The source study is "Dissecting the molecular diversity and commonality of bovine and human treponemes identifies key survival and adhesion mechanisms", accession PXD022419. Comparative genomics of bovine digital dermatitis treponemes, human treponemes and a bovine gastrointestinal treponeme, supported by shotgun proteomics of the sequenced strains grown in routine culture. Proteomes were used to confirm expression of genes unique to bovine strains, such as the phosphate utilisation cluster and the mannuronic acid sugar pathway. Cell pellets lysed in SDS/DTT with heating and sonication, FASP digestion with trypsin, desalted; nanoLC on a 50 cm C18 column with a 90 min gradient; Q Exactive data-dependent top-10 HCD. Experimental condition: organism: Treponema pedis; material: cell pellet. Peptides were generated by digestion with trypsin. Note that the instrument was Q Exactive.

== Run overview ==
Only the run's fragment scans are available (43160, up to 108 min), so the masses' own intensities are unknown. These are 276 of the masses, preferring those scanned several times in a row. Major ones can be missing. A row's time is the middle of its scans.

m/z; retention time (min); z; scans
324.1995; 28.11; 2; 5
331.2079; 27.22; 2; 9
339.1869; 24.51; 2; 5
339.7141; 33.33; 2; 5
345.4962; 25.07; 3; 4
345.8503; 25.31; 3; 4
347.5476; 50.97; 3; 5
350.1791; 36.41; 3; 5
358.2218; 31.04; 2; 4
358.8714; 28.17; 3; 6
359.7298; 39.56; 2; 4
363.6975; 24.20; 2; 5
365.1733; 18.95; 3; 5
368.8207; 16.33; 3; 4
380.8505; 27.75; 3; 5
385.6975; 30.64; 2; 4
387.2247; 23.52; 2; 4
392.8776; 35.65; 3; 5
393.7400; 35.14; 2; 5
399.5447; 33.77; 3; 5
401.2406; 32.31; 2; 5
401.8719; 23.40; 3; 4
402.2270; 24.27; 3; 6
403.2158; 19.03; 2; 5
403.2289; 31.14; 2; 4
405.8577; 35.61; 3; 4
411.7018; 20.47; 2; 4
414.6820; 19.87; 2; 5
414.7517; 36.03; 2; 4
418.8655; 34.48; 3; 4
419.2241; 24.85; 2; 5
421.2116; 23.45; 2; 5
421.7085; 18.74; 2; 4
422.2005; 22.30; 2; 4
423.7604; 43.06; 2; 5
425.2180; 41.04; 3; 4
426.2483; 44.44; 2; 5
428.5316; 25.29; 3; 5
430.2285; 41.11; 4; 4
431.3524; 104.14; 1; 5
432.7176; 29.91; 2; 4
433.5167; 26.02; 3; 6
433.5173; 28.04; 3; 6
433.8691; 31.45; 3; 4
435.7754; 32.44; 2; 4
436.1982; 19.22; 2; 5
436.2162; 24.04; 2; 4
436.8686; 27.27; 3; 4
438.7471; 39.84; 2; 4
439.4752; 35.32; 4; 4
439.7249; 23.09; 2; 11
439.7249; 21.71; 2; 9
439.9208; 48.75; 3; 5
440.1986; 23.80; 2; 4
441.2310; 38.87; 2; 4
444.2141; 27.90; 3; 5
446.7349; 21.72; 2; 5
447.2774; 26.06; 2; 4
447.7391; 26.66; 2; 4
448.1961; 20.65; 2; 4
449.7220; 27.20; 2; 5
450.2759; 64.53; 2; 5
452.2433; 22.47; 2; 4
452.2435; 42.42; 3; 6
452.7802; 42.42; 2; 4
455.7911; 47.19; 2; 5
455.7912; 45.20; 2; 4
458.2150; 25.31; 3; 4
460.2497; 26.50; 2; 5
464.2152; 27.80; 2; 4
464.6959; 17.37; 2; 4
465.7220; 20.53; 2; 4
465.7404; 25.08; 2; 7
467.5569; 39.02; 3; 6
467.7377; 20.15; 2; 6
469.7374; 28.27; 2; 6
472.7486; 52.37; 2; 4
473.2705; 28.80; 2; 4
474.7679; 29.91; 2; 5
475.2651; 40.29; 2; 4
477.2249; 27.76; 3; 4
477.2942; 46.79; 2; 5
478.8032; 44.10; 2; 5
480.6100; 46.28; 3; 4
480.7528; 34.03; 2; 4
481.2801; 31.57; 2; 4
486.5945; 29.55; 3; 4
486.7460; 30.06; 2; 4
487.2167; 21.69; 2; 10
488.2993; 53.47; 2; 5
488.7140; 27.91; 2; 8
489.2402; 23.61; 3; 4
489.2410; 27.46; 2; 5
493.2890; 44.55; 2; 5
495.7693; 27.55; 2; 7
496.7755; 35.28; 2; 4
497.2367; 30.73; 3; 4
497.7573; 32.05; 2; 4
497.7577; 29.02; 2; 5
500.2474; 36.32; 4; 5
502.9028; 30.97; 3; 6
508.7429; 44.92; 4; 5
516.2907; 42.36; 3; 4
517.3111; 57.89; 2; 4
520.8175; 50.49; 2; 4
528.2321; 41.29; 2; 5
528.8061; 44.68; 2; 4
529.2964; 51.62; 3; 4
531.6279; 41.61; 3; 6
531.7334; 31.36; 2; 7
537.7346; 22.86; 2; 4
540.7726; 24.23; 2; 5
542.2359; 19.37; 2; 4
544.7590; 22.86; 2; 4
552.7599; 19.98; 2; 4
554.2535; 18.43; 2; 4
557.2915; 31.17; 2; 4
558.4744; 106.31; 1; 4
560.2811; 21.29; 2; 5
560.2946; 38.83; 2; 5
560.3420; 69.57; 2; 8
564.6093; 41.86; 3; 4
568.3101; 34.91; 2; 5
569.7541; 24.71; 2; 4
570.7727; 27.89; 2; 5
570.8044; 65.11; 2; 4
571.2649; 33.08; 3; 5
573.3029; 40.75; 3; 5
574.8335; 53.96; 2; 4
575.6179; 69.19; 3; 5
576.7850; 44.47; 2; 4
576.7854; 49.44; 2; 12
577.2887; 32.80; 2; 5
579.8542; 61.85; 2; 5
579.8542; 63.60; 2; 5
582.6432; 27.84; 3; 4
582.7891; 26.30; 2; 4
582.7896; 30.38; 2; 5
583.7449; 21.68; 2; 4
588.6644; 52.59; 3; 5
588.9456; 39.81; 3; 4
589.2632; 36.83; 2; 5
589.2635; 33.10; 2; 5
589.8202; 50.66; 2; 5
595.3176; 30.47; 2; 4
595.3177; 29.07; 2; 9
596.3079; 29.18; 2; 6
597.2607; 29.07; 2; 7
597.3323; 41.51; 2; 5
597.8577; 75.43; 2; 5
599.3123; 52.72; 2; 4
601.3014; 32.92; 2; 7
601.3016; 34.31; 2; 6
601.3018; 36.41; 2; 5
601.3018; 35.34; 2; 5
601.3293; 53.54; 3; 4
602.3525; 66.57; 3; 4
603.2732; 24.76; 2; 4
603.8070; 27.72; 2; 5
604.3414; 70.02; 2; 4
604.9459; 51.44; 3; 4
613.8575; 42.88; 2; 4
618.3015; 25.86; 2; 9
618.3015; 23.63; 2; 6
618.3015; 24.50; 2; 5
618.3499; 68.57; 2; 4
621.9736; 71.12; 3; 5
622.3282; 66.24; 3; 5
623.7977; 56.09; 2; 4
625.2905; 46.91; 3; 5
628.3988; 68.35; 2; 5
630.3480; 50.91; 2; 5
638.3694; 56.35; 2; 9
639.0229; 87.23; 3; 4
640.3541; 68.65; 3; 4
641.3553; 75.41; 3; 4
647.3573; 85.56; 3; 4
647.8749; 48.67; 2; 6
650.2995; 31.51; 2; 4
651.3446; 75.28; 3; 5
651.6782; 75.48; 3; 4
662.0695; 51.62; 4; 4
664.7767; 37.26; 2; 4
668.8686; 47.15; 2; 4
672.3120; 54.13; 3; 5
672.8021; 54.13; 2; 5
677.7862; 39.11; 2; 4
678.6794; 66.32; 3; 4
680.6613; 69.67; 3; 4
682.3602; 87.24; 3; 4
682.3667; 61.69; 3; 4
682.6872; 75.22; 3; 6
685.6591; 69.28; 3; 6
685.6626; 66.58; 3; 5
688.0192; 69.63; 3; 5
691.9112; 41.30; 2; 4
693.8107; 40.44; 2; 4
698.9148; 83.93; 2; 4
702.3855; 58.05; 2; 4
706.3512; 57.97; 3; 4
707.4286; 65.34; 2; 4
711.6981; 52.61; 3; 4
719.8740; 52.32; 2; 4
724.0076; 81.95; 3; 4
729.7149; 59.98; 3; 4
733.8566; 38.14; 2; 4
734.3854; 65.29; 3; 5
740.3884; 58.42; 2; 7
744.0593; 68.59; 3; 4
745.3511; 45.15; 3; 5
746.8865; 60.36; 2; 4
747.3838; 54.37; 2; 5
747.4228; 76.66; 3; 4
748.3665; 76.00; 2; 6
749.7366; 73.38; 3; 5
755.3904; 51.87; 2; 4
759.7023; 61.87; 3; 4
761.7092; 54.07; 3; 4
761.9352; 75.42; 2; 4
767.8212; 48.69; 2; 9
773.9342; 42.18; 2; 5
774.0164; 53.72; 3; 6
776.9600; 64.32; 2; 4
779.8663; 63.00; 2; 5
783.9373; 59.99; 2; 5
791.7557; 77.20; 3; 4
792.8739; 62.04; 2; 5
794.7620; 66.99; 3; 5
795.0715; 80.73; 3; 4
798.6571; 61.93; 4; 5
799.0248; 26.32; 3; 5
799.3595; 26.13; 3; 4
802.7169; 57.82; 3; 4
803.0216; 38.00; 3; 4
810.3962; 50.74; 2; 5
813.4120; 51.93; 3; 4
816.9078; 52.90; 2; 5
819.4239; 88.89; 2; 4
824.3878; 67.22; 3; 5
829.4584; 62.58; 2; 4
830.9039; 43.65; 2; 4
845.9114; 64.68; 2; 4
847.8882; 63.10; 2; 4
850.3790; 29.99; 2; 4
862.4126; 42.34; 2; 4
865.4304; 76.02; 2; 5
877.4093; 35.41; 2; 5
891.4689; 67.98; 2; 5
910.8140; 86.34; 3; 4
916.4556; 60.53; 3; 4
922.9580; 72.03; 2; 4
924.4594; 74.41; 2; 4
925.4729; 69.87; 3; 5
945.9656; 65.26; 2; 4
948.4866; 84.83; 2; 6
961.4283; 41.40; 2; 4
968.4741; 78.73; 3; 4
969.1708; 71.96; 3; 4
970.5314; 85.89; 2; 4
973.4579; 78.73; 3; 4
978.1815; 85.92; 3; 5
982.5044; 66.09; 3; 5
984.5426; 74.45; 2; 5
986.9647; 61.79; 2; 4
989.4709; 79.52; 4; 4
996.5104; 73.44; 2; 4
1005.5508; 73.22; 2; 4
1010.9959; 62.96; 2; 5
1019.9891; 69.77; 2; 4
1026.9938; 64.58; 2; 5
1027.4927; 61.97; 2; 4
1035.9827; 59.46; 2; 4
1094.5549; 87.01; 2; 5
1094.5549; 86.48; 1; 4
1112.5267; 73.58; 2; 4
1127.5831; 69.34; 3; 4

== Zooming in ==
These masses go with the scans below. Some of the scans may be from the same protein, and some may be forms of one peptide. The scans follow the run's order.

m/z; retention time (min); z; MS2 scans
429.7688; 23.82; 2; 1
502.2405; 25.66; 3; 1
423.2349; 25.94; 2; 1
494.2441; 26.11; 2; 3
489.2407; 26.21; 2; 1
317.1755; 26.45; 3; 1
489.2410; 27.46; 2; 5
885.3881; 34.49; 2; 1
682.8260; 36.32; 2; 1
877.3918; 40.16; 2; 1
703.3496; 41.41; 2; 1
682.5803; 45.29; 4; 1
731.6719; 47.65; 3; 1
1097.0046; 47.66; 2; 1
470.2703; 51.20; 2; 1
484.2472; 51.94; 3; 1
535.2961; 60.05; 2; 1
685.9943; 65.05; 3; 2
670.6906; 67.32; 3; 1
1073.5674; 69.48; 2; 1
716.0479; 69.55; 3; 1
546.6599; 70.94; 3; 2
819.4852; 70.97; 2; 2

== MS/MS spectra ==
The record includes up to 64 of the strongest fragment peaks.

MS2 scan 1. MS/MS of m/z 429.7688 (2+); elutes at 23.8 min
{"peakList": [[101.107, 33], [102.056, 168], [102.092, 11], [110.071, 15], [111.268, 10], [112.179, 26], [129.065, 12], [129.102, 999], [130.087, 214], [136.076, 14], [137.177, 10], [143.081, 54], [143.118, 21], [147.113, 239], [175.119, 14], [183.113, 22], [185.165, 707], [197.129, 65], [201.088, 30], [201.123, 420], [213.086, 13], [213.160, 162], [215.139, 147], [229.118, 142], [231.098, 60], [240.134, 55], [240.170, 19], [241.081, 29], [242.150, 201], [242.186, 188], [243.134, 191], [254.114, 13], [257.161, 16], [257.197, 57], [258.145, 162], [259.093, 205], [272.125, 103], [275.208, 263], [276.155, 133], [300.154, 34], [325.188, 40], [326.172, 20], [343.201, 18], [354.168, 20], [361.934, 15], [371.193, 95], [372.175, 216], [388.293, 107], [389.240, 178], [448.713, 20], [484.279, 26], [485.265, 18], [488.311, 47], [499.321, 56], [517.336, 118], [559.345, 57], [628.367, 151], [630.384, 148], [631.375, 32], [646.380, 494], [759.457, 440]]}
Matched peaks:
m/z 147.113: y1
m/z 275.208: y2
m/z 388.293: y3
m/z 517.336: y4
m/z 646.380: y5
m/z 759.457: y6
m/z 213.160: b2
m/z 129.102: y1-18
m/z 130.087: y1-17
m/z 257.197: y2-18
m/z 499.321: y4-18
m/z 628.367: y5-18
m/z 185.165: a2
m/z 354.168: internal-LEE-18
m/z 372.175: internal-LEE
m/z 485.265: internal-LEEL
m/z 101.107: K immonium
m/z 102.056: E immonium
Putative IDs:
1) VLEELKK (0.99)
Protein: Oligopeptidase F (pepF, S5ZZB5, Treponema pedis)

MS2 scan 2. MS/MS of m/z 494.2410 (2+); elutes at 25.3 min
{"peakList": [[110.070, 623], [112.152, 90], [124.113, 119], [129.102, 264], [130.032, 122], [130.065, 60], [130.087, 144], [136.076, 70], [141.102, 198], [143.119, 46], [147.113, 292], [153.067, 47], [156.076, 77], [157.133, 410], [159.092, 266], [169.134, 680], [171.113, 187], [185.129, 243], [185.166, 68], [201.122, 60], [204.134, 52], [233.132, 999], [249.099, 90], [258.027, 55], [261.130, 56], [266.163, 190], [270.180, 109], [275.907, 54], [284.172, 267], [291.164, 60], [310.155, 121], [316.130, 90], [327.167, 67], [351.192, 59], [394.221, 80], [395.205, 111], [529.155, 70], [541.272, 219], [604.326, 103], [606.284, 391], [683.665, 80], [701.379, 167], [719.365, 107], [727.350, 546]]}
Matched peaks:
m/z 147.113: y1
m/z 284.172: y2
m/z 541.272: y4
m/z 727.350: y5
m/z 261.130: b2
m/z 129.102: y1-18
m/z 130.087: y1-17
m/z 266.163: y2-18
m/z 394.221: y3-18
m/z 395.205: y3-17
m/z 233.132: a2
m/z 316.130: internal-WE
m/z 110.070: H immonium
m/z 159.092: W immonium
Putative IDs:
1) M(ox)IWEQHK (0.98)
Protein: glutamate formimidoyltransferase (TPE_0827, S5ZYW3, Treponema pedis)

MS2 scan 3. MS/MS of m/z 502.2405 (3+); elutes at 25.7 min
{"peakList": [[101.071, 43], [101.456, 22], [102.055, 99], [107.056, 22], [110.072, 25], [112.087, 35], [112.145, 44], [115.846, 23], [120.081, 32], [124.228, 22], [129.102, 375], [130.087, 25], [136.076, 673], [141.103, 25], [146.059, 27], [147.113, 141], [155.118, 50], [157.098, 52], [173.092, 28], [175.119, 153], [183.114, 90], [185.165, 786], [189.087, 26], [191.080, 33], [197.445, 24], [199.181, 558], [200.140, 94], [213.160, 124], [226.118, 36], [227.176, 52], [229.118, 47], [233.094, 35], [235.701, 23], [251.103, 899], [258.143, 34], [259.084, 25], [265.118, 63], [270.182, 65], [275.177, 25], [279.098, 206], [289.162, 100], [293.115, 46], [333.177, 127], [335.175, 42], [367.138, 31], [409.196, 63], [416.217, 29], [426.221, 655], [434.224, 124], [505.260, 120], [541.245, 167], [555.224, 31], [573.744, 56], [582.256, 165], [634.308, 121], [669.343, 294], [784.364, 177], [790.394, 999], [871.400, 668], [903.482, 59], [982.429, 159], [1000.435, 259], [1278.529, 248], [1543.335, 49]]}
Matched peaks:
m/z 175.119: y1
m/z 289.162: y2
m/z 426.221: y3
m/z 541.245: y4
m/z 669.343: y5
m/z 335.175: y5(2+)
m/z 784.364: y6
m/z 871.400: y7
m/z 1000.435: y8
m/z 582.256: y9(2+)
m/z 1278.529: y10
m/z 227.176: b2
m/z 505.260: b4
m/z 634.308: b5
m/z 409.196: y3-17
m/z 982.429: y8-18
m/z 573.744: y9-17(2+)
m/z 199.181: a2
m/z 229.118: internal-LD
m/z 251.103: internal-DY-28
m/z 265.118: internal-YE-28
m/z 279.098: internal-DY
m/z 293.115: internal-YE
m/z 367.138: internal-DHN
m/z 102.055: E immonium
m/z 110.072: H immonium
m/z 112.087: R-17 immonium
m/z 136.076: Y immonium
Putative IDs:
1) LLDYESDKDHNR (0.99)
Protein: glutamate formimidoyltransferase (TPE_0827, S5ZYW3, Treponema pedis)
Probably co-isolated: VIGVEATGEK/2 at m/z 501.78, with y1 147.113, b2 213.160, b3 270.182, y3 333.177, y4 434.224, y8 790.394, y9 903.482

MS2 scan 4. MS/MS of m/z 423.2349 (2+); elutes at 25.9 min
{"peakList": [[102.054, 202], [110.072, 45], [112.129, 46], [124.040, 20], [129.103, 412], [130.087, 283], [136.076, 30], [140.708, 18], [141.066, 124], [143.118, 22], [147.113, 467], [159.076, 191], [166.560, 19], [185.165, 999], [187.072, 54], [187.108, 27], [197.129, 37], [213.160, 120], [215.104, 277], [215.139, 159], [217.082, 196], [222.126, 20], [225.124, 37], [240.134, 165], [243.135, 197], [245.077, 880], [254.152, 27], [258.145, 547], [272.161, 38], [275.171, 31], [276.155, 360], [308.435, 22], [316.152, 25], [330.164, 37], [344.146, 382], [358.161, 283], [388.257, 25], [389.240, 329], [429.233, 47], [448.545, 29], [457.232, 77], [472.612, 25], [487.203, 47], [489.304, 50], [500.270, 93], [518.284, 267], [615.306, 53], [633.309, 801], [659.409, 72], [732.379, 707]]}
Matched peaks:
m/z 147.113: y1
m/z 276.155: y2
m/z 389.240: y3
m/z 518.284: y4
m/z 633.309: y5
m/z 732.379: y6
m/z 213.160: b2
m/z 457.232: b4
m/z 129.103: y1-18
m/z 130.087: y1-17
m/z 258.145: y2-18
m/z 500.270: y4-18
m/z 615.306: y5-18
m/z 185.165: a2
m/z 429.233: a4
m/z 187.108: internal-VD-28
m/z 215.104: internal-VD
m/z 215.139: internal-EL-28
m/z 217.082: internal-DE-28
m/z 225.124: internal-EL-18
m/z 243.135: internal-EL
m/z 245.077: internal-DE
m/z 344.146: internal-VDE
m/z 358.161: internal-DEL
m/z 487.203: internal-DELE
m/z 102.054: E immonium
Putative IDs:
1) IVDELEK (0.99)
Protein: Oligopeptidase F (pepF, S5ZZB5, Treponema pedis)

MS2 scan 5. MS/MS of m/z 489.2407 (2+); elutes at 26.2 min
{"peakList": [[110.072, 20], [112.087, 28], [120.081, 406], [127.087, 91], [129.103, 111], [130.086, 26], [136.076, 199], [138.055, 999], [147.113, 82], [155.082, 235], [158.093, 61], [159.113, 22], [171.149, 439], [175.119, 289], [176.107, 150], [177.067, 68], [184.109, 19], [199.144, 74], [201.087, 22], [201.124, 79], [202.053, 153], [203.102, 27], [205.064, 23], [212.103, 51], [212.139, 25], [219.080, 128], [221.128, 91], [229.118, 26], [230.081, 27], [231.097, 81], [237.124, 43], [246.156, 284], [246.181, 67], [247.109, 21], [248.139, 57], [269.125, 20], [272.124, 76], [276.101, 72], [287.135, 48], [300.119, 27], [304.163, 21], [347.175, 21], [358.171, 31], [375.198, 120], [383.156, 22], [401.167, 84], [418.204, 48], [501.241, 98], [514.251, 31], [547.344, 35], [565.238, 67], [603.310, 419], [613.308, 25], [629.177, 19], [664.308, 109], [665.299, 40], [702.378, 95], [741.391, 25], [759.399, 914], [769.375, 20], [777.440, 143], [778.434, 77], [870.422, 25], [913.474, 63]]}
Matched peaks:
m/z 175.119: y1
m/z 304.163: y2
m/z 375.198: y3
m/z 603.310: y5
m/z 702.378: y6
m/z 759.399: y7
m/z 219.080: b2
m/z 276.101: b3
m/z 158.093: y1-17
m/z 287.135: y2-17
m/z 358.171: y3-17
m/z 741.391: y7-18
m/z 155.082: b2-64
m/z 212.103: b3-64
m/z 272.124: internal-GVD
m/z 112.087: R-17 immonium
Putative IDs:
1) AM(ox)GVDLAER (0.99)
Protein: glutamate formimidoyltransferase (TPE_0827, S5ZYW3, Treponema pedis)

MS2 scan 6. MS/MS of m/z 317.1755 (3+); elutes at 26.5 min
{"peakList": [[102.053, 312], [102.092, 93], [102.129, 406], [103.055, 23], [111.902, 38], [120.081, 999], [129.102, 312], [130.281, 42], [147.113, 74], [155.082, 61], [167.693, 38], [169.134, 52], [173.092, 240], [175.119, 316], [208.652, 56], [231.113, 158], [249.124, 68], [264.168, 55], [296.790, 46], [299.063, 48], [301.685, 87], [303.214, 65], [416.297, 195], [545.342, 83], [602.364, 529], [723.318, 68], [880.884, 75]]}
Matched peaks:
m/z 175.119: y1
m/z 303.214: y2
m/z 416.297: y3
m/z 208.652: y3(2+)
m/z 545.342: y4
m/z 602.364: y5
m/z 301.685: y5(2+)
m/z 264.168: y4-18(2+)
m/z 173.092: a2
m/z 120.081: F immonium
Putative IDs:
1) AEFGELKR (0.99)
Protein: Glutaredoxin domain-containing protein (TPE_1134, S5ZU01, Treponema pedis)

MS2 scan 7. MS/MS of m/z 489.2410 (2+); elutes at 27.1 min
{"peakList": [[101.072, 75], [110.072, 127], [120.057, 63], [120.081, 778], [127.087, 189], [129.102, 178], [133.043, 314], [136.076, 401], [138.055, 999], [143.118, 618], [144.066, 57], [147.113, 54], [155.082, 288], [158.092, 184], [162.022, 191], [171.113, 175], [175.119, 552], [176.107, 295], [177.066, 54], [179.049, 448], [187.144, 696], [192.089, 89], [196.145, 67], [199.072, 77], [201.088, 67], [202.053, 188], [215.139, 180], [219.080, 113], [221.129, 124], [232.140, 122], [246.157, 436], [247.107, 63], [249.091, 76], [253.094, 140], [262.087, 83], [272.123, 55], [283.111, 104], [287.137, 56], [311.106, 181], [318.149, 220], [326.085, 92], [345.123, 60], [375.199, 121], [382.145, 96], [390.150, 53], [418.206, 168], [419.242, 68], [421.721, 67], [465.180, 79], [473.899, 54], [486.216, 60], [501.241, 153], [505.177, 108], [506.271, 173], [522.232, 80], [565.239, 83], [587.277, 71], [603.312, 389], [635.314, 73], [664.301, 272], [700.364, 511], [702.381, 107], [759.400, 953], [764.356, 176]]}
The same precursor as scan 5. The peaks in common include that scan's b2, y1, y3, y5, y6 and y7.
Matched peaks:
m/z 175.119: y1
m/z 375.199: y3
m/z 603.312: y5
m/z 702.381: y6
m/z 759.400: y7
m/z 219.080: b2
m/z 158.092: y1-17
m/z 287.137: y2-17
m/z 155.082: b2-64
Putative IDs:
1) AM(ox)GVDLAER (0.99)
Protein: glutamate formimidoyltransferase (TPE_0827, S5ZYW3, Treponema pedis)

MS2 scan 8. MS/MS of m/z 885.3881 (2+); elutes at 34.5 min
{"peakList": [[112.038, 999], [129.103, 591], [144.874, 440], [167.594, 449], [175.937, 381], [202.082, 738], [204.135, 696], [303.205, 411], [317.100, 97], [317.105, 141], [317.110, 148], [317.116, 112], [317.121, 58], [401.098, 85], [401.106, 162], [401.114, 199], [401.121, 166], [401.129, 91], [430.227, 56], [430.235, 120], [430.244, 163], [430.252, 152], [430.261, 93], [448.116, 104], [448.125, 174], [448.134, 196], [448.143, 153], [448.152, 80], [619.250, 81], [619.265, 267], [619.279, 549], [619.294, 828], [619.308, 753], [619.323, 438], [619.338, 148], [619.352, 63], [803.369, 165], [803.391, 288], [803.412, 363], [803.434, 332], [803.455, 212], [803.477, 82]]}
Matched peaks:
m/z 204.135: y2
m/z 303.205: y3
m/z 619.308: y6
m/z 803.434: y8
m/z 202.082: b2
m/z 129.103: y1-18
m/z 317.110: internal-SND
Putative IDs:
1) NSSM(ox)EEC(cam)IAISNDVGK (0.90)
Protein: glutamate formimidoyltransferase (TPE_0827, S5ZYW3, Treponema pedis)

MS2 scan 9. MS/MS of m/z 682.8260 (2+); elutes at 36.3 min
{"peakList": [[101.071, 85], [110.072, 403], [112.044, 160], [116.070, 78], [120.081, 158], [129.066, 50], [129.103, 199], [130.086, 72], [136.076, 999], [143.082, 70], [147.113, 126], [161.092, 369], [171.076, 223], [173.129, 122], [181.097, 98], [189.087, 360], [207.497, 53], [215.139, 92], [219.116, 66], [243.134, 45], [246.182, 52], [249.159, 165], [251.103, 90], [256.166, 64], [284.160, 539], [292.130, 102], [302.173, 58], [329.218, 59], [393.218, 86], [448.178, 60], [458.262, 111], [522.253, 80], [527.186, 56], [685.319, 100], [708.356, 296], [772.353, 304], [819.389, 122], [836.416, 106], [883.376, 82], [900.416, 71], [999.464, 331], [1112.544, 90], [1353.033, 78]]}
Matched peaks:
m/z 147.113: y1
m/z 246.182: y2
m/z 393.218: y3
m/z 522.253: y4
m/z 685.319: y5
m/z 772.353: y6
m/z 900.416: y7
m/z 189.087: b2
m/z 302.173: b3
m/z 129.103: y1-18
m/z 130.086: y1-17
m/z 329.218: y3-64
m/z 458.262: y4-64
m/z 708.356: y6-64
m/z 836.416: y7-64
m/z 883.376: y7-17
m/z 171.076: b2-18
m/z 284.160: b3-18
m/z 161.092: a2
m/z 251.103: internal-SY
m/z 292.130: internal-YQ
m/z 101.071: Q immonium
m/z 136.076: Y immonium
Putative IDs:
1) TSLYQSYEM(ox)VK (0.99)
Protein: glutamate formimidoyltransferase (TPE_0827, S5ZYW3, Treponema pedis)

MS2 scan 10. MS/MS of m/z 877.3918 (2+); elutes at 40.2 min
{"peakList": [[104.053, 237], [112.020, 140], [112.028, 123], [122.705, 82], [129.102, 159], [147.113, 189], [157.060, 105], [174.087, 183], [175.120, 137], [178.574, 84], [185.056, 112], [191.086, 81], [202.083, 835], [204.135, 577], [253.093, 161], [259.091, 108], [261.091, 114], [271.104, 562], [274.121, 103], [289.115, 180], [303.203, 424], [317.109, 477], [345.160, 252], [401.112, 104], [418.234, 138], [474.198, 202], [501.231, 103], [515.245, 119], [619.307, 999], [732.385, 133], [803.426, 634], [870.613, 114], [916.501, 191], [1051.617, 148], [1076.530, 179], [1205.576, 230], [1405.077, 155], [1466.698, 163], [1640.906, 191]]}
Relative to scan 8, this peptide measures about 15.99 Da lighter. Shared peaks include scan 8's b2, y2, y3, y6 and y8.
Matched peaks:
m/z 147.113: y1
m/z 204.135: y2
m/z 303.203: y3
m/z 418.234: y4
m/z 619.307: y6
m/z 732.385: y7
m/z 803.426: y8
m/z 916.501: y9
m/z 1076.530: y10
m/z 1205.576: y11
m/z 202.083: b2
m/z 289.115: b3
m/z 129.102: y1-18
m/z 515.245: y5-17
m/z 185.056: b2-17
m/z 271.104: b3-18
m/z 174.087: a2
m/z 259.091: internal-EE
m/z 261.091: internal-ME
m/z 274.121: internal-C(cam)I
m/z 317.109: internal-SND
m/z 345.160: internal-C(cam)IA
m/z 474.198: internal-EC(cam)IA
m/z 104.053: M immonium
Putative IDs:
1) NSSMEEC(cam)IAISNDVGK (0.99)
Protein: glutamate formimidoyltransferase (TPE_0827, S5ZYW3, Treponema pedis)

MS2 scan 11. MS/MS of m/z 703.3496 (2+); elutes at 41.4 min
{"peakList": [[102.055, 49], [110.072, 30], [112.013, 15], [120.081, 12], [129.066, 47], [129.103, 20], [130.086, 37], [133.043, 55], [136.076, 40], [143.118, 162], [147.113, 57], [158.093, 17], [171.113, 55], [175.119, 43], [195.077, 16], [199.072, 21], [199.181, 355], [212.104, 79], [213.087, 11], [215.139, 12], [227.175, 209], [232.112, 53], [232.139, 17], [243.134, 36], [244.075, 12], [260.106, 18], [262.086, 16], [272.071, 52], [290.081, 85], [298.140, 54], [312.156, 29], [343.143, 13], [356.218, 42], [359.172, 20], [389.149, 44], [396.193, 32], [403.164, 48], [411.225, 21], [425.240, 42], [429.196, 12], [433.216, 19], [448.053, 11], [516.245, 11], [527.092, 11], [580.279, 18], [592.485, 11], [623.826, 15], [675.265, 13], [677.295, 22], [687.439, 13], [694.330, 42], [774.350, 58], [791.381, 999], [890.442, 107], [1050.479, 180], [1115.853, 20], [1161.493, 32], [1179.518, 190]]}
Matched peaks:
m/z 175.119: y1
m/z 232.139: y2
m/z 433.216: y4
m/z 580.279: y5
m/z 694.330: y6
m/z 791.381: y7
m/z 396.193: y7(2+)
m/z 890.442: y8
m/z 1050.479: y9
m/z 1179.518: y10
m/z 227.175: b2
m/z 356.218: b3
m/z 516.245: b4
m/z 158.093: y1-17
m/z 677.295: y6-17
m/z 774.350: y7-17
m/z 199.181: a2
m/z 212.104: internal-PN
m/z 215.139: internal-IE-28
m/z 232.112: internal-C(cam)V-28
m/z 243.134: internal-IE
m/z 260.106: internal-C(cam)V
m/z 262.086: internal-EC(cam)-28
m/z 272.071: internal-EC(cam)-18
m/z 290.081: internal-EC(cam)
m/z 359.172: internal-PNF
m/z 389.149: internal-EC(cam)V
m/z 403.164: internal-IEC(cam)
m/z 102.055: E immonium
m/z 120.081: F immonium
m/z 133.043: C(cam) immonium
Putative IDs:
1) IIEC(cam)VPNFSNGR (0.99)
Protein: glutamate formimidoyltransferase (TPE_0827, S5ZYW3, Treponema pedis)

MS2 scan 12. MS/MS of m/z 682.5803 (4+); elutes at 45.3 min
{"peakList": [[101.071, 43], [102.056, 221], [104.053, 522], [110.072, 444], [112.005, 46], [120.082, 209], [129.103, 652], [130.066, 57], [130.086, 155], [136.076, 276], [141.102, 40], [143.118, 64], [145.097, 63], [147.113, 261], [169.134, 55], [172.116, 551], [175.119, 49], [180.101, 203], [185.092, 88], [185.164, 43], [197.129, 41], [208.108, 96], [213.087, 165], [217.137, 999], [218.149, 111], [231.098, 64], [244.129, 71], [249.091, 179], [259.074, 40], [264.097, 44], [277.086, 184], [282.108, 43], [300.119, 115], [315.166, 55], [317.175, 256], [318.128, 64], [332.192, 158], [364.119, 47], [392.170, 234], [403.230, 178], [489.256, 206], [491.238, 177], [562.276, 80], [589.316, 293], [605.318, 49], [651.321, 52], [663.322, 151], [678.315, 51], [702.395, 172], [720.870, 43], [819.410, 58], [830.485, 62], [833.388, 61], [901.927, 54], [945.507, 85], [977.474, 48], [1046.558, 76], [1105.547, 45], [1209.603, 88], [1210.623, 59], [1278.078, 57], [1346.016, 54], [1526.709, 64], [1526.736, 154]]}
Matched peaks:
m/z 175.119: y1
m/z 392.170: y3
m/z 491.238: y4
m/z 562.276: y5
m/z 663.322: y6
m/z 819.410: y8
m/z 977.474: y10
m/z 1105.547: y11
m/z 208.108: b2-18
m/z 651.321: b5-18
m/z 101.071: a1
m/z 678.315: parent-17(4+)
m/z 102.056: E immonium
m/z 110.072: H immonium
m/z 120.082: F immonium
Putative IDs:
1) QPEWKPDFGGTEIHQSAGVTAVGC(cam)R (0.90)
Protein: glutamate formimidoyltransferase (TPE_0827, S5ZYW3, Treponema pedis)
Probably co-isolated: MLM(ox)ESTEYTDKLWANAK/3 at m/z 682.99, with y1 147.113, y2 218.149, y3 332.192, y4 403.230, y6 702.395, y7 830.485, y8 945.507, y9 1046.558, y13 1526.736

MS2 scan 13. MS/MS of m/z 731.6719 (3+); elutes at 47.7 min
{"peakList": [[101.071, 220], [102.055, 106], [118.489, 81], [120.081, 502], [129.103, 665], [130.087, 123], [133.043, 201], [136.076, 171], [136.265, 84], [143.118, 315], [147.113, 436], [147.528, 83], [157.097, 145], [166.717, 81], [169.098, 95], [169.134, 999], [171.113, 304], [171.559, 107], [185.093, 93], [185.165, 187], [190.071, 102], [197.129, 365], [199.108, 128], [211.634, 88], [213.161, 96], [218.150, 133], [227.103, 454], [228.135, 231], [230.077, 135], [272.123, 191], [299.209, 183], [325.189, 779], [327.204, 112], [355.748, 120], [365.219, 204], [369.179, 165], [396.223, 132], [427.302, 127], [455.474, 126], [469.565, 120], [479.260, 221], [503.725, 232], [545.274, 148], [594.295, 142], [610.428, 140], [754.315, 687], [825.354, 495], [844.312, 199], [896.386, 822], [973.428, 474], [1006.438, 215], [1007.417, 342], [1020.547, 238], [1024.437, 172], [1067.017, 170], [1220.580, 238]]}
Matched peaks:
m/z 147.113: y1
m/z 218.150: y2
m/z 365.219: y3
m/z 479.260: y4
m/z 594.295: y5
m/z 754.315: y6
m/z 825.354: y7
m/z 896.386: y8
m/z 1024.437: y9
m/z 1220.580: y11
m/z 171.113: b2
m/z 228.135: b3
m/z 327.204: b4
m/z 973.428: b10
m/z 129.103: y1-18
m/z 130.087: y1-17
m/z 1006.438: y9-18
m/z 1007.417: y9-17
m/z 503.725: y9-18(2+)
m/z 143.118: a2
m/z 299.209: a4
m/z 157.097: internal-GV
m/z 169.134: internal-PV-28
m/z 185.093: internal-SP
m/z 197.129: internal-PV
m/z 199.108: internal-PE-28
m/z 227.103: internal-PE
m/z 230.077: internal-DN
m/z 272.123: internal-GVD
m/z 325.189: internal-PVQ
m/z 396.223: internal-PVQA
m/z 101.071: Q immonium
m/z 102.055: E immonium
m/z 120.081: F immonium
m/z 133.043: C(cam) immonium
Putative IDs:
1) VAGVDMSSPEPVQAAC(cam)DNFAK (0.99)
Protein: Oligopeptidase F (pepF, S5ZZB5, Treponema pedis)

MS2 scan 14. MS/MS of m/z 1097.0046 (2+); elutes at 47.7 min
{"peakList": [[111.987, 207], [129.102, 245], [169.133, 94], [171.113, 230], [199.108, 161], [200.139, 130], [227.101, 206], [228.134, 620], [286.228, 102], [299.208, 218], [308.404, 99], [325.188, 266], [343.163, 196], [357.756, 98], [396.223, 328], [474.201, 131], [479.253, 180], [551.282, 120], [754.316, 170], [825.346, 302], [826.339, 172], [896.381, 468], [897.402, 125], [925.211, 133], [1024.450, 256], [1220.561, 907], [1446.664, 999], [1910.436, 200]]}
The same neutral mass as scan 13, at another charge and at about the same time. Recurring here: scan 13's b2, b3, y4, y6, y7, y8, y9 and y11.
Matched peaks:
m/z 479.253: y4
m/z 754.316: y6
m/z 825.346: y7
m/z 896.381: y8
m/z 1024.450: y9
m/z 1220.561: y11
m/z 1446.664: y13
m/z 171.113: b2
m/z 228.134: b3
m/z 129.102: y1-18
m/z 200.139: a3
m/z 199.108: internal-PE-28
m/z 227.101: internal-PE
m/z 325.188: internal-PVQ
m/z 396.223: internal-PVQA
m/z 551.282: internal-PEPVQ
Putative IDs:
1) VAGVDMSSPEPVQAAC(cam)DNFAK (0.90)
Protein: Oligopeptidase F (pepF, S5ZZB5, Treponema pedis)

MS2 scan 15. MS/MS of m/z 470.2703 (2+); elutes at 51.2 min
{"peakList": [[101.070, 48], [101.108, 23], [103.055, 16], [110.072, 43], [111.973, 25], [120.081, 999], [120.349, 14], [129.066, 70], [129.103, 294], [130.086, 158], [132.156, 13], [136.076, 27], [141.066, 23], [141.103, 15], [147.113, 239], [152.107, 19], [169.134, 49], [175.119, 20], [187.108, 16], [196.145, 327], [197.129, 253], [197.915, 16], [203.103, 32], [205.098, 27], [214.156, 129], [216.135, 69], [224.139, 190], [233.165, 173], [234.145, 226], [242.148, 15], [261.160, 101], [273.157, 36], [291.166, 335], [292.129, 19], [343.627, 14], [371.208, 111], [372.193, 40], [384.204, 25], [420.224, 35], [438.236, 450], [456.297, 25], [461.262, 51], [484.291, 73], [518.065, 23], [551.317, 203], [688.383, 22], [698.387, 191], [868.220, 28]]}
Matched peaks:
m/z 147.113: y1
m/z 234.145: y2
m/z 291.166: y3
m/z 438.236: y4
m/z 551.317: y5
m/z 698.387: y6
m/z 242.148: b2
m/z 129.103: y1-18
m/z 130.086: y1-17
m/z 216.135: y2-18
m/z 273.157: y3-18
m/z 420.224: y4-18
m/z 224.139: b2-18
m/z 371.208: b3-18
m/z 372.193: b3-17
m/z 484.291: b4-18
m/z 688.383: b6-18
m/z 101.070: a1
m/z 214.156: a2
m/z 461.262: parent-18(2+)
m/z 205.098: internal-FG
m/z 233.165: internal-LF-28
m/z 261.160: internal-LF
m/z 292.129: internal-FGS
m/z 101.108: K immonium
m/z 120.081: F immonium
Putative IDs:
1) QLFLFGSK (0.99)
Protein: Glutaredoxin domain-containing protein (TPE_1134, S5ZU01, Treponema pedis)

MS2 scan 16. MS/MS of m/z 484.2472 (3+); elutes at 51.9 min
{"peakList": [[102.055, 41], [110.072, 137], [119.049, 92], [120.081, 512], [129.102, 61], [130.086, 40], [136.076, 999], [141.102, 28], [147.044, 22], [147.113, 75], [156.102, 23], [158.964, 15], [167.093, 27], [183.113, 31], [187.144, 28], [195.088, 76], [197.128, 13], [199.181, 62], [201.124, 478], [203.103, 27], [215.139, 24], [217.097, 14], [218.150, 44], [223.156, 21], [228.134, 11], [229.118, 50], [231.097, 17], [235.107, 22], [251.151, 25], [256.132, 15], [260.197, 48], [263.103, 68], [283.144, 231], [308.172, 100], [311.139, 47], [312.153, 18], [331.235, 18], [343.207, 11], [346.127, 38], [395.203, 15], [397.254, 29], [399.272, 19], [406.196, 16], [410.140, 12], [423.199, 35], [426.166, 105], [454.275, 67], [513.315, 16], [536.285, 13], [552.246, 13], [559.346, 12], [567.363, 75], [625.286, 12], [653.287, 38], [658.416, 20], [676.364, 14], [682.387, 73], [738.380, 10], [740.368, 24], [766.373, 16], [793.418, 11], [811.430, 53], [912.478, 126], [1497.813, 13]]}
Matched peaks:
m/z 147.113: y1
m/z 260.197: y2
m/z 397.254: y3
m/z 454.275: y4
m/z 567.363: y5
m/z 682.387: y6
m/z 811.430: y7
m/z 912.478: y8
m/z 311.139: b2
m/z 426.166: b3
m/z 129.102: y1-18
m/z 130.086: y1-17
m/z 793.418: y7-18
m/z 283.144: a2
m/z 167.093: internal-GH-28
m/z 187.144: internal-IT-28
m/z 195.088: internal-GH
m/z 197.128: internal-IT-18
m/z 201.124: internal-DI-28
m/z 203.103: internal-TE-28
m/z 215.139: internal-IT
m/z 223.156: internal-HL-28
m/z 229.118: internal-DI
m/z 231.097: internal-TE
m/z 235.107: internal-FD-28
m/z 251.151: internal-HL
m/z 263.103: internal-FD
m/z 308.172: internal-LGH
m/z 346.127: internal-TED
m/z 423.199: internal-DLGH
m/z 102.055: E immonium
m/z 110.072: H immonium
m/z 120.081: F immonium
m/z 136.076: Y immonium
Putative IDs:
1) YFDITEDLGHLK (0.99)
Protein: Glutaredoxin domain-containing protein (TPE_1134, S5ZU01, Treponema pedis)

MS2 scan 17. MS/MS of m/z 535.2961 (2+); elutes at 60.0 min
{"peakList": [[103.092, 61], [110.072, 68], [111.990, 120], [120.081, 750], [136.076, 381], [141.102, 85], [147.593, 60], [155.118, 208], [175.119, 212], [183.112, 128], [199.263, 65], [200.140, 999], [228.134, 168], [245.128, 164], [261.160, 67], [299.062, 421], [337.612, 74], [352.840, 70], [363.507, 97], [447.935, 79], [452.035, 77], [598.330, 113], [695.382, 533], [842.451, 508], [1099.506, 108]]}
Matched peaks:
m/z 175.119: y1
m/z 598.330: y4
m/z 695.382: y5
m/z 842.451: y6
m/z 228.134: b2
m/z 200.140: a2
m/z 245.128: internal-FP
m/z 261.160: internal-IF
m/z 120.081: F immonium
m/z 136.076: Y immonium
Putative IDs:
1) NIFPFIYR (0.98)
Protein: Apolipoprotein N-acyltransferase (cutE-1, S5ZUP7, Treponema pedis)

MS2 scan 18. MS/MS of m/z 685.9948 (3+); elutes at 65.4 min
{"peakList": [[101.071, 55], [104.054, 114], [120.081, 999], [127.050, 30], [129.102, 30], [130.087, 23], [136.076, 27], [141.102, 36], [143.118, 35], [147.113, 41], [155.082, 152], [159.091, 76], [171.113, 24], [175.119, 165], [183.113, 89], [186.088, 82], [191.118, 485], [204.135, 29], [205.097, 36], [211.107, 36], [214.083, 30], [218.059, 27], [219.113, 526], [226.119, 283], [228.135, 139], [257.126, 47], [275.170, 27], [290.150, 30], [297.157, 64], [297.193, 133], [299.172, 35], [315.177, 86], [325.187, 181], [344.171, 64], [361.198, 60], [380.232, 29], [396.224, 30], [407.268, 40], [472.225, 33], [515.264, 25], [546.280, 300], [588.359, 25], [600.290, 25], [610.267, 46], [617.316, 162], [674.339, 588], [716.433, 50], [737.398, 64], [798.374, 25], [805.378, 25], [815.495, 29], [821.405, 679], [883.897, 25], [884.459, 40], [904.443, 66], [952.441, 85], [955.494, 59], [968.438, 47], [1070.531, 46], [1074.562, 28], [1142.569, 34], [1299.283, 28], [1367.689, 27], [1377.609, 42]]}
Matched peaks: no assignments
Putative IDs: no peptide assigned

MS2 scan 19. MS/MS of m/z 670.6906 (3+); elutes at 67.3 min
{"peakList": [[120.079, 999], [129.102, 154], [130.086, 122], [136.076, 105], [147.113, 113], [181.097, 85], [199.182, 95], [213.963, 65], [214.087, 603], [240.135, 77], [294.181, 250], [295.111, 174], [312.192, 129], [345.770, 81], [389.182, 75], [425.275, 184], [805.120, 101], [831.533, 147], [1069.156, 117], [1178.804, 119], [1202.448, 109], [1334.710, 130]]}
Matched peaks: no assignments
Putative IDs: none found

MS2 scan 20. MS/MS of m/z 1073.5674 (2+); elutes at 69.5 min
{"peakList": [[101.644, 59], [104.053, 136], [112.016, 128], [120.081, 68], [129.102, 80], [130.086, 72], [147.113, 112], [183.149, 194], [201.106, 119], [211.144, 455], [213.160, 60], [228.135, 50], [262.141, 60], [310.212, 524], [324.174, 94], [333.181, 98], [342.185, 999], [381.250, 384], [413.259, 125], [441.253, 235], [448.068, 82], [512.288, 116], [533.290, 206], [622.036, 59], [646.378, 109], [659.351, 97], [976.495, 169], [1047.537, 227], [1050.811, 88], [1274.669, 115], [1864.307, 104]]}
Matched peaks:
m/z 147.113: y1
m/z 262.141: y2
m/z 333.181: y3
m/z 533.290: y5
m/z 646.378: y6
m/z 976.495: y9
m/z 1047.537: y10
m/z 1274.669: y12
m/z 342.185: b3
m/z 441.253: b4
m/z 512.288: b5
m/z 659.351: b6
m/z 129.102: y1-18
m/z 130.086: y1-17
m/z 324.174: b3-18
m/z 201.106: a2
m/z 413.259: a4
m/z 183.149: internal-PL-28
m/z 211.144: internal-PL
m/z 213.160: internal-LV
m/z 228.135: internal-NL
m/z 310.212: internal-PLV
m/z 381.250: internal-PLVA
m/z 104.053: M immonium
m/z 120.081: F immonium
Putative IDs:
1) MPLVAFNVNLATNDLSIADK (0.99)
Protein: glutamate formimidoyltransferase (TPE_0827, S5ZYW3, Treponema pedis)

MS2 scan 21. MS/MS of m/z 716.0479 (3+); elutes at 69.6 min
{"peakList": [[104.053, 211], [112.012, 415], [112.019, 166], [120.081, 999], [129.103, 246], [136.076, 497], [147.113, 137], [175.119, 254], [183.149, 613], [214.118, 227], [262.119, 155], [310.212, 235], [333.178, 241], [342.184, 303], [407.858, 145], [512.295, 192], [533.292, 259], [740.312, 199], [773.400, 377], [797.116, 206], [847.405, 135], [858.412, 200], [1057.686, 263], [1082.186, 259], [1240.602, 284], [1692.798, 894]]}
Same neutral mass as scan 20, at another charge and at about the same time. Recurring here: that scan's b3, b5, y1, y3 and y5.
Matched peaks:
m/z 147.113: y1
m/z 333.178: y3
m/z 533.292: y5
m/z 342.184: b3
m/z 512.295: b5
m/z 773.400: b7
m/z 129.103: y1-18
m/z 858.412: y8-17
m/z 310.212: internal-PLV
m/z 104.053: M immonium
m/z 120.081: F immonium
Putative IDs:
1) MPLVAFNVNLATNDLSIADK (0.90)
Protein: glutamate formimidoyltransferase (TPE_0827, S5ZYW3, Treponema pedis)

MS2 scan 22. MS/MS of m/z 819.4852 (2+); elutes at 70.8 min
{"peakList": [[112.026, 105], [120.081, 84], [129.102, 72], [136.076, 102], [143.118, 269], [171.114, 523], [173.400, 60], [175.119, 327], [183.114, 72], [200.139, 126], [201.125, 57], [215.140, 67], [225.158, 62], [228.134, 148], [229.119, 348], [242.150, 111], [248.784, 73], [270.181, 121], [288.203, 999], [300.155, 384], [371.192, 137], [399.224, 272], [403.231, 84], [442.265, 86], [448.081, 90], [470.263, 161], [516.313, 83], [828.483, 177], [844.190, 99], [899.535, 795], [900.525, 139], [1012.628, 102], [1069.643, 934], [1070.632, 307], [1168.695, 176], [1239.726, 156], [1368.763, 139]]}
Matched peaks:
m/z 175.119: y1
m/z 288.203: y2
m/z 403.231: y3
m/z 516.313: y4
m/z 828.483: y7
m/z 899.535: y8
m/z 1012.628: y9
m/z 1069.643: y10
m/z 1168.695: y11
m/z 1239.726: y12
m/z 1368.763: y13
m/z 171.114: b2
m/z 270.181: b3
m/z 399.224: b4
m/z 470.263: b5
m/z 143.118: a2
m/z 442.265: a5
m/z 201.125: internal-VE-28
m/z 228.134: internal-AVG
m/z 229.119: internal-VE
m/z 242.150: internal-QL
m/z 300.155: internal-VEA
Putative IDs:
1) AVVEAVGIAAQLIDLR (0.99)
Protein: glutamate formimidoyltransferase (TPE_0827, S5ZYW3, Treponema pedis)

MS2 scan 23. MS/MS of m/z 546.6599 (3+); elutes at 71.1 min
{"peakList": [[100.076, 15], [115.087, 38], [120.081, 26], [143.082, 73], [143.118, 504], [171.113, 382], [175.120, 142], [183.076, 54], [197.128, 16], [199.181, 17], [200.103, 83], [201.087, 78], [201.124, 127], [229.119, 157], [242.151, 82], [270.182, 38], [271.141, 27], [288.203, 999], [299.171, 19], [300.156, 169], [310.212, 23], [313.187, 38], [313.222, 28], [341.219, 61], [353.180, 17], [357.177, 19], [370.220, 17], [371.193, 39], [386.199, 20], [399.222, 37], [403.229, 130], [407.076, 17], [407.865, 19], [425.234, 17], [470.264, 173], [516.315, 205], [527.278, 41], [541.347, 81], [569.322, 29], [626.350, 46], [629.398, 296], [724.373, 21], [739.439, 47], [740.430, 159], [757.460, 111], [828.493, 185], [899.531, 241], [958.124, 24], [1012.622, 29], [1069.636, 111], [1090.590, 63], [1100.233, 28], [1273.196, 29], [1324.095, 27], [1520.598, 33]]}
The same neutral mass as scan 22, at another charge and at about the same time. Shared peaks include scan 22's y1, y2, y3, y4, y7, y8, y9 and y10.
Matched peaks:
m/z 175.120: y1
m/z 288.203: y2
m/z 403.229: y3
m/z 516.315: y4
m/z 629.398: y5
m/z 757.460: y6
m/z 828.493: y7
m/z 899.531: y8
m/z 1012.622: y9
m/z 1069.636: y10
m/z 171.113: b2
m/z 270.182: b3
m/z 399.222: b4
m/z 470.264: b5
m/z 569.322: b6
m/z 626.350: b7
m/z 739.439: b8
m/z 386.199: y3-17
m/z 740.430: y6-17
m/z 143.118: a2
m/z 115.087: internal-AA-28
m/z 143.082: internal-AA
m/z 183.076: internal-EA-18
m/z 200.103: internal-AQ
m/z 201.087: internal-EA
m/z 201.124: internal-VE-28
m/z 229.119: internal-VE
m/z 242.151: internal-QL
m/z 271.141: internal-AAQ
m/z 300.156: internal-VEA
m/z 313.187: internal-AQL
m/z 341.219: internal-AVGI
m/z 357.177: internal-EAVG
Putative IDs:
1) AVVEAVGIAAQLIDLR (0.99)
Protein: glutamate formimidoyltransferase (TPE_0827, S5ZYW3, Treponema pedis)

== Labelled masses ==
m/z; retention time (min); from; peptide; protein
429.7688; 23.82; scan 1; VLEELKK; pepF
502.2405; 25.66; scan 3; LLDYESDKDHNR; glutamate formimidoyltransferase (S5ZYW3)
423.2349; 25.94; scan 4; IVDELEK; pepF
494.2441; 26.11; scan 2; M(ox)IWEQHK; glutamate formimidoyltransferase (S5ZYW3)
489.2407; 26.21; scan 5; AM(ox)GVDLAER; glutamate formimidoyltransferase (S5ZYW3)
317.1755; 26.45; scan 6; AEFGELKR; Glutaredoxin domain-containing protein (S5ZU01)
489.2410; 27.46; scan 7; AM(ox)GVDLAER; glutamate formimidoyltransferase (S5ZYW3)
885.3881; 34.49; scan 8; NSSM(ox)EEC(cam)IAISNDVGK; glutamate formimidoyltransferase (S5ZYW3)
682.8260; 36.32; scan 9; TSLYQSYEM(ox)VK; glutamate formimidoyltransferase (S5ZYW3)
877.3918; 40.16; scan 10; NSSMEEC(cam)IAISNDVGK; glutamate formimidoyltransferase (S5ZYW3)
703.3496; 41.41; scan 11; IIEC(cam)VPNFSNGR; glutamate formimidoyltransferase (S5ZYW3)
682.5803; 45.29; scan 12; QPEWKPDFGGTEIHQSAGVTAVGC(cam)R; glutamate formimidoyltransferase (S5ZYW3)
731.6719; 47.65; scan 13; VAGVDMSSPEPVQAAC(cam)DNFAK; pepF
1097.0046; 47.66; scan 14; VAGVDMSSPEPVQAAC(cam)DNFAK; pepF
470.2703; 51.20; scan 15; QLFLFGSK; Glutaredoxin domain-containing protein (S5ZU01)
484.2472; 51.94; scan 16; YFDITEDLGHLK; Glutaredoxin domain-containing protein (S5ZU01)
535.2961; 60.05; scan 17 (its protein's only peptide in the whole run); NIFPFIYR; cutE-1 (rests on one peptide)
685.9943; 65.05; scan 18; unknown; -
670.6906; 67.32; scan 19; unknown; -
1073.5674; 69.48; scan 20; MPLVAFNVNLATNDLSIADK; glutamate formimidoyltransferase (S5ZYW3)
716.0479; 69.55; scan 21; MPLVAFNVNLATNDLSIADK; glutamate formimidoyltransferase (S5ZYW3)
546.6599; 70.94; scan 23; AVVEAVGIAAQLIDLR; glutamate formimidoyltransferase (S5ZYW3)
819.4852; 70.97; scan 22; AVVEAVGIAAQLIDLR; glutamate formimidoyltransferase (S5ZYW3)

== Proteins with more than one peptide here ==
- Scans 1, 4, 13 and 14: 3 peptides of Oligopeptidase F (pepF, S5ZZB5, Treponema pedis). These scans cover residues 578-612 of its 612 residues.
- Scans 2, 3, 5, 7, 8, 9, 10, 11, 12, 20, 21, 22 and 23: 9 peptides of glutamate formimidoyltransferase (TPE_0827, S5ZYW3, Treponema pedis). These scans cover residues 4-15, 35-46, 61-76, 98-120, 155-199, 216-224 and 239-249 of its 298 residues.
- Scans 6, 15 and 16: 3 peptides of Glutaredoxin domain-containing protein (TPE_1134, S5ZU01, Treponema pedis). These scans cover residues 5-12, 33-44 and 54-61 of its 91 residues.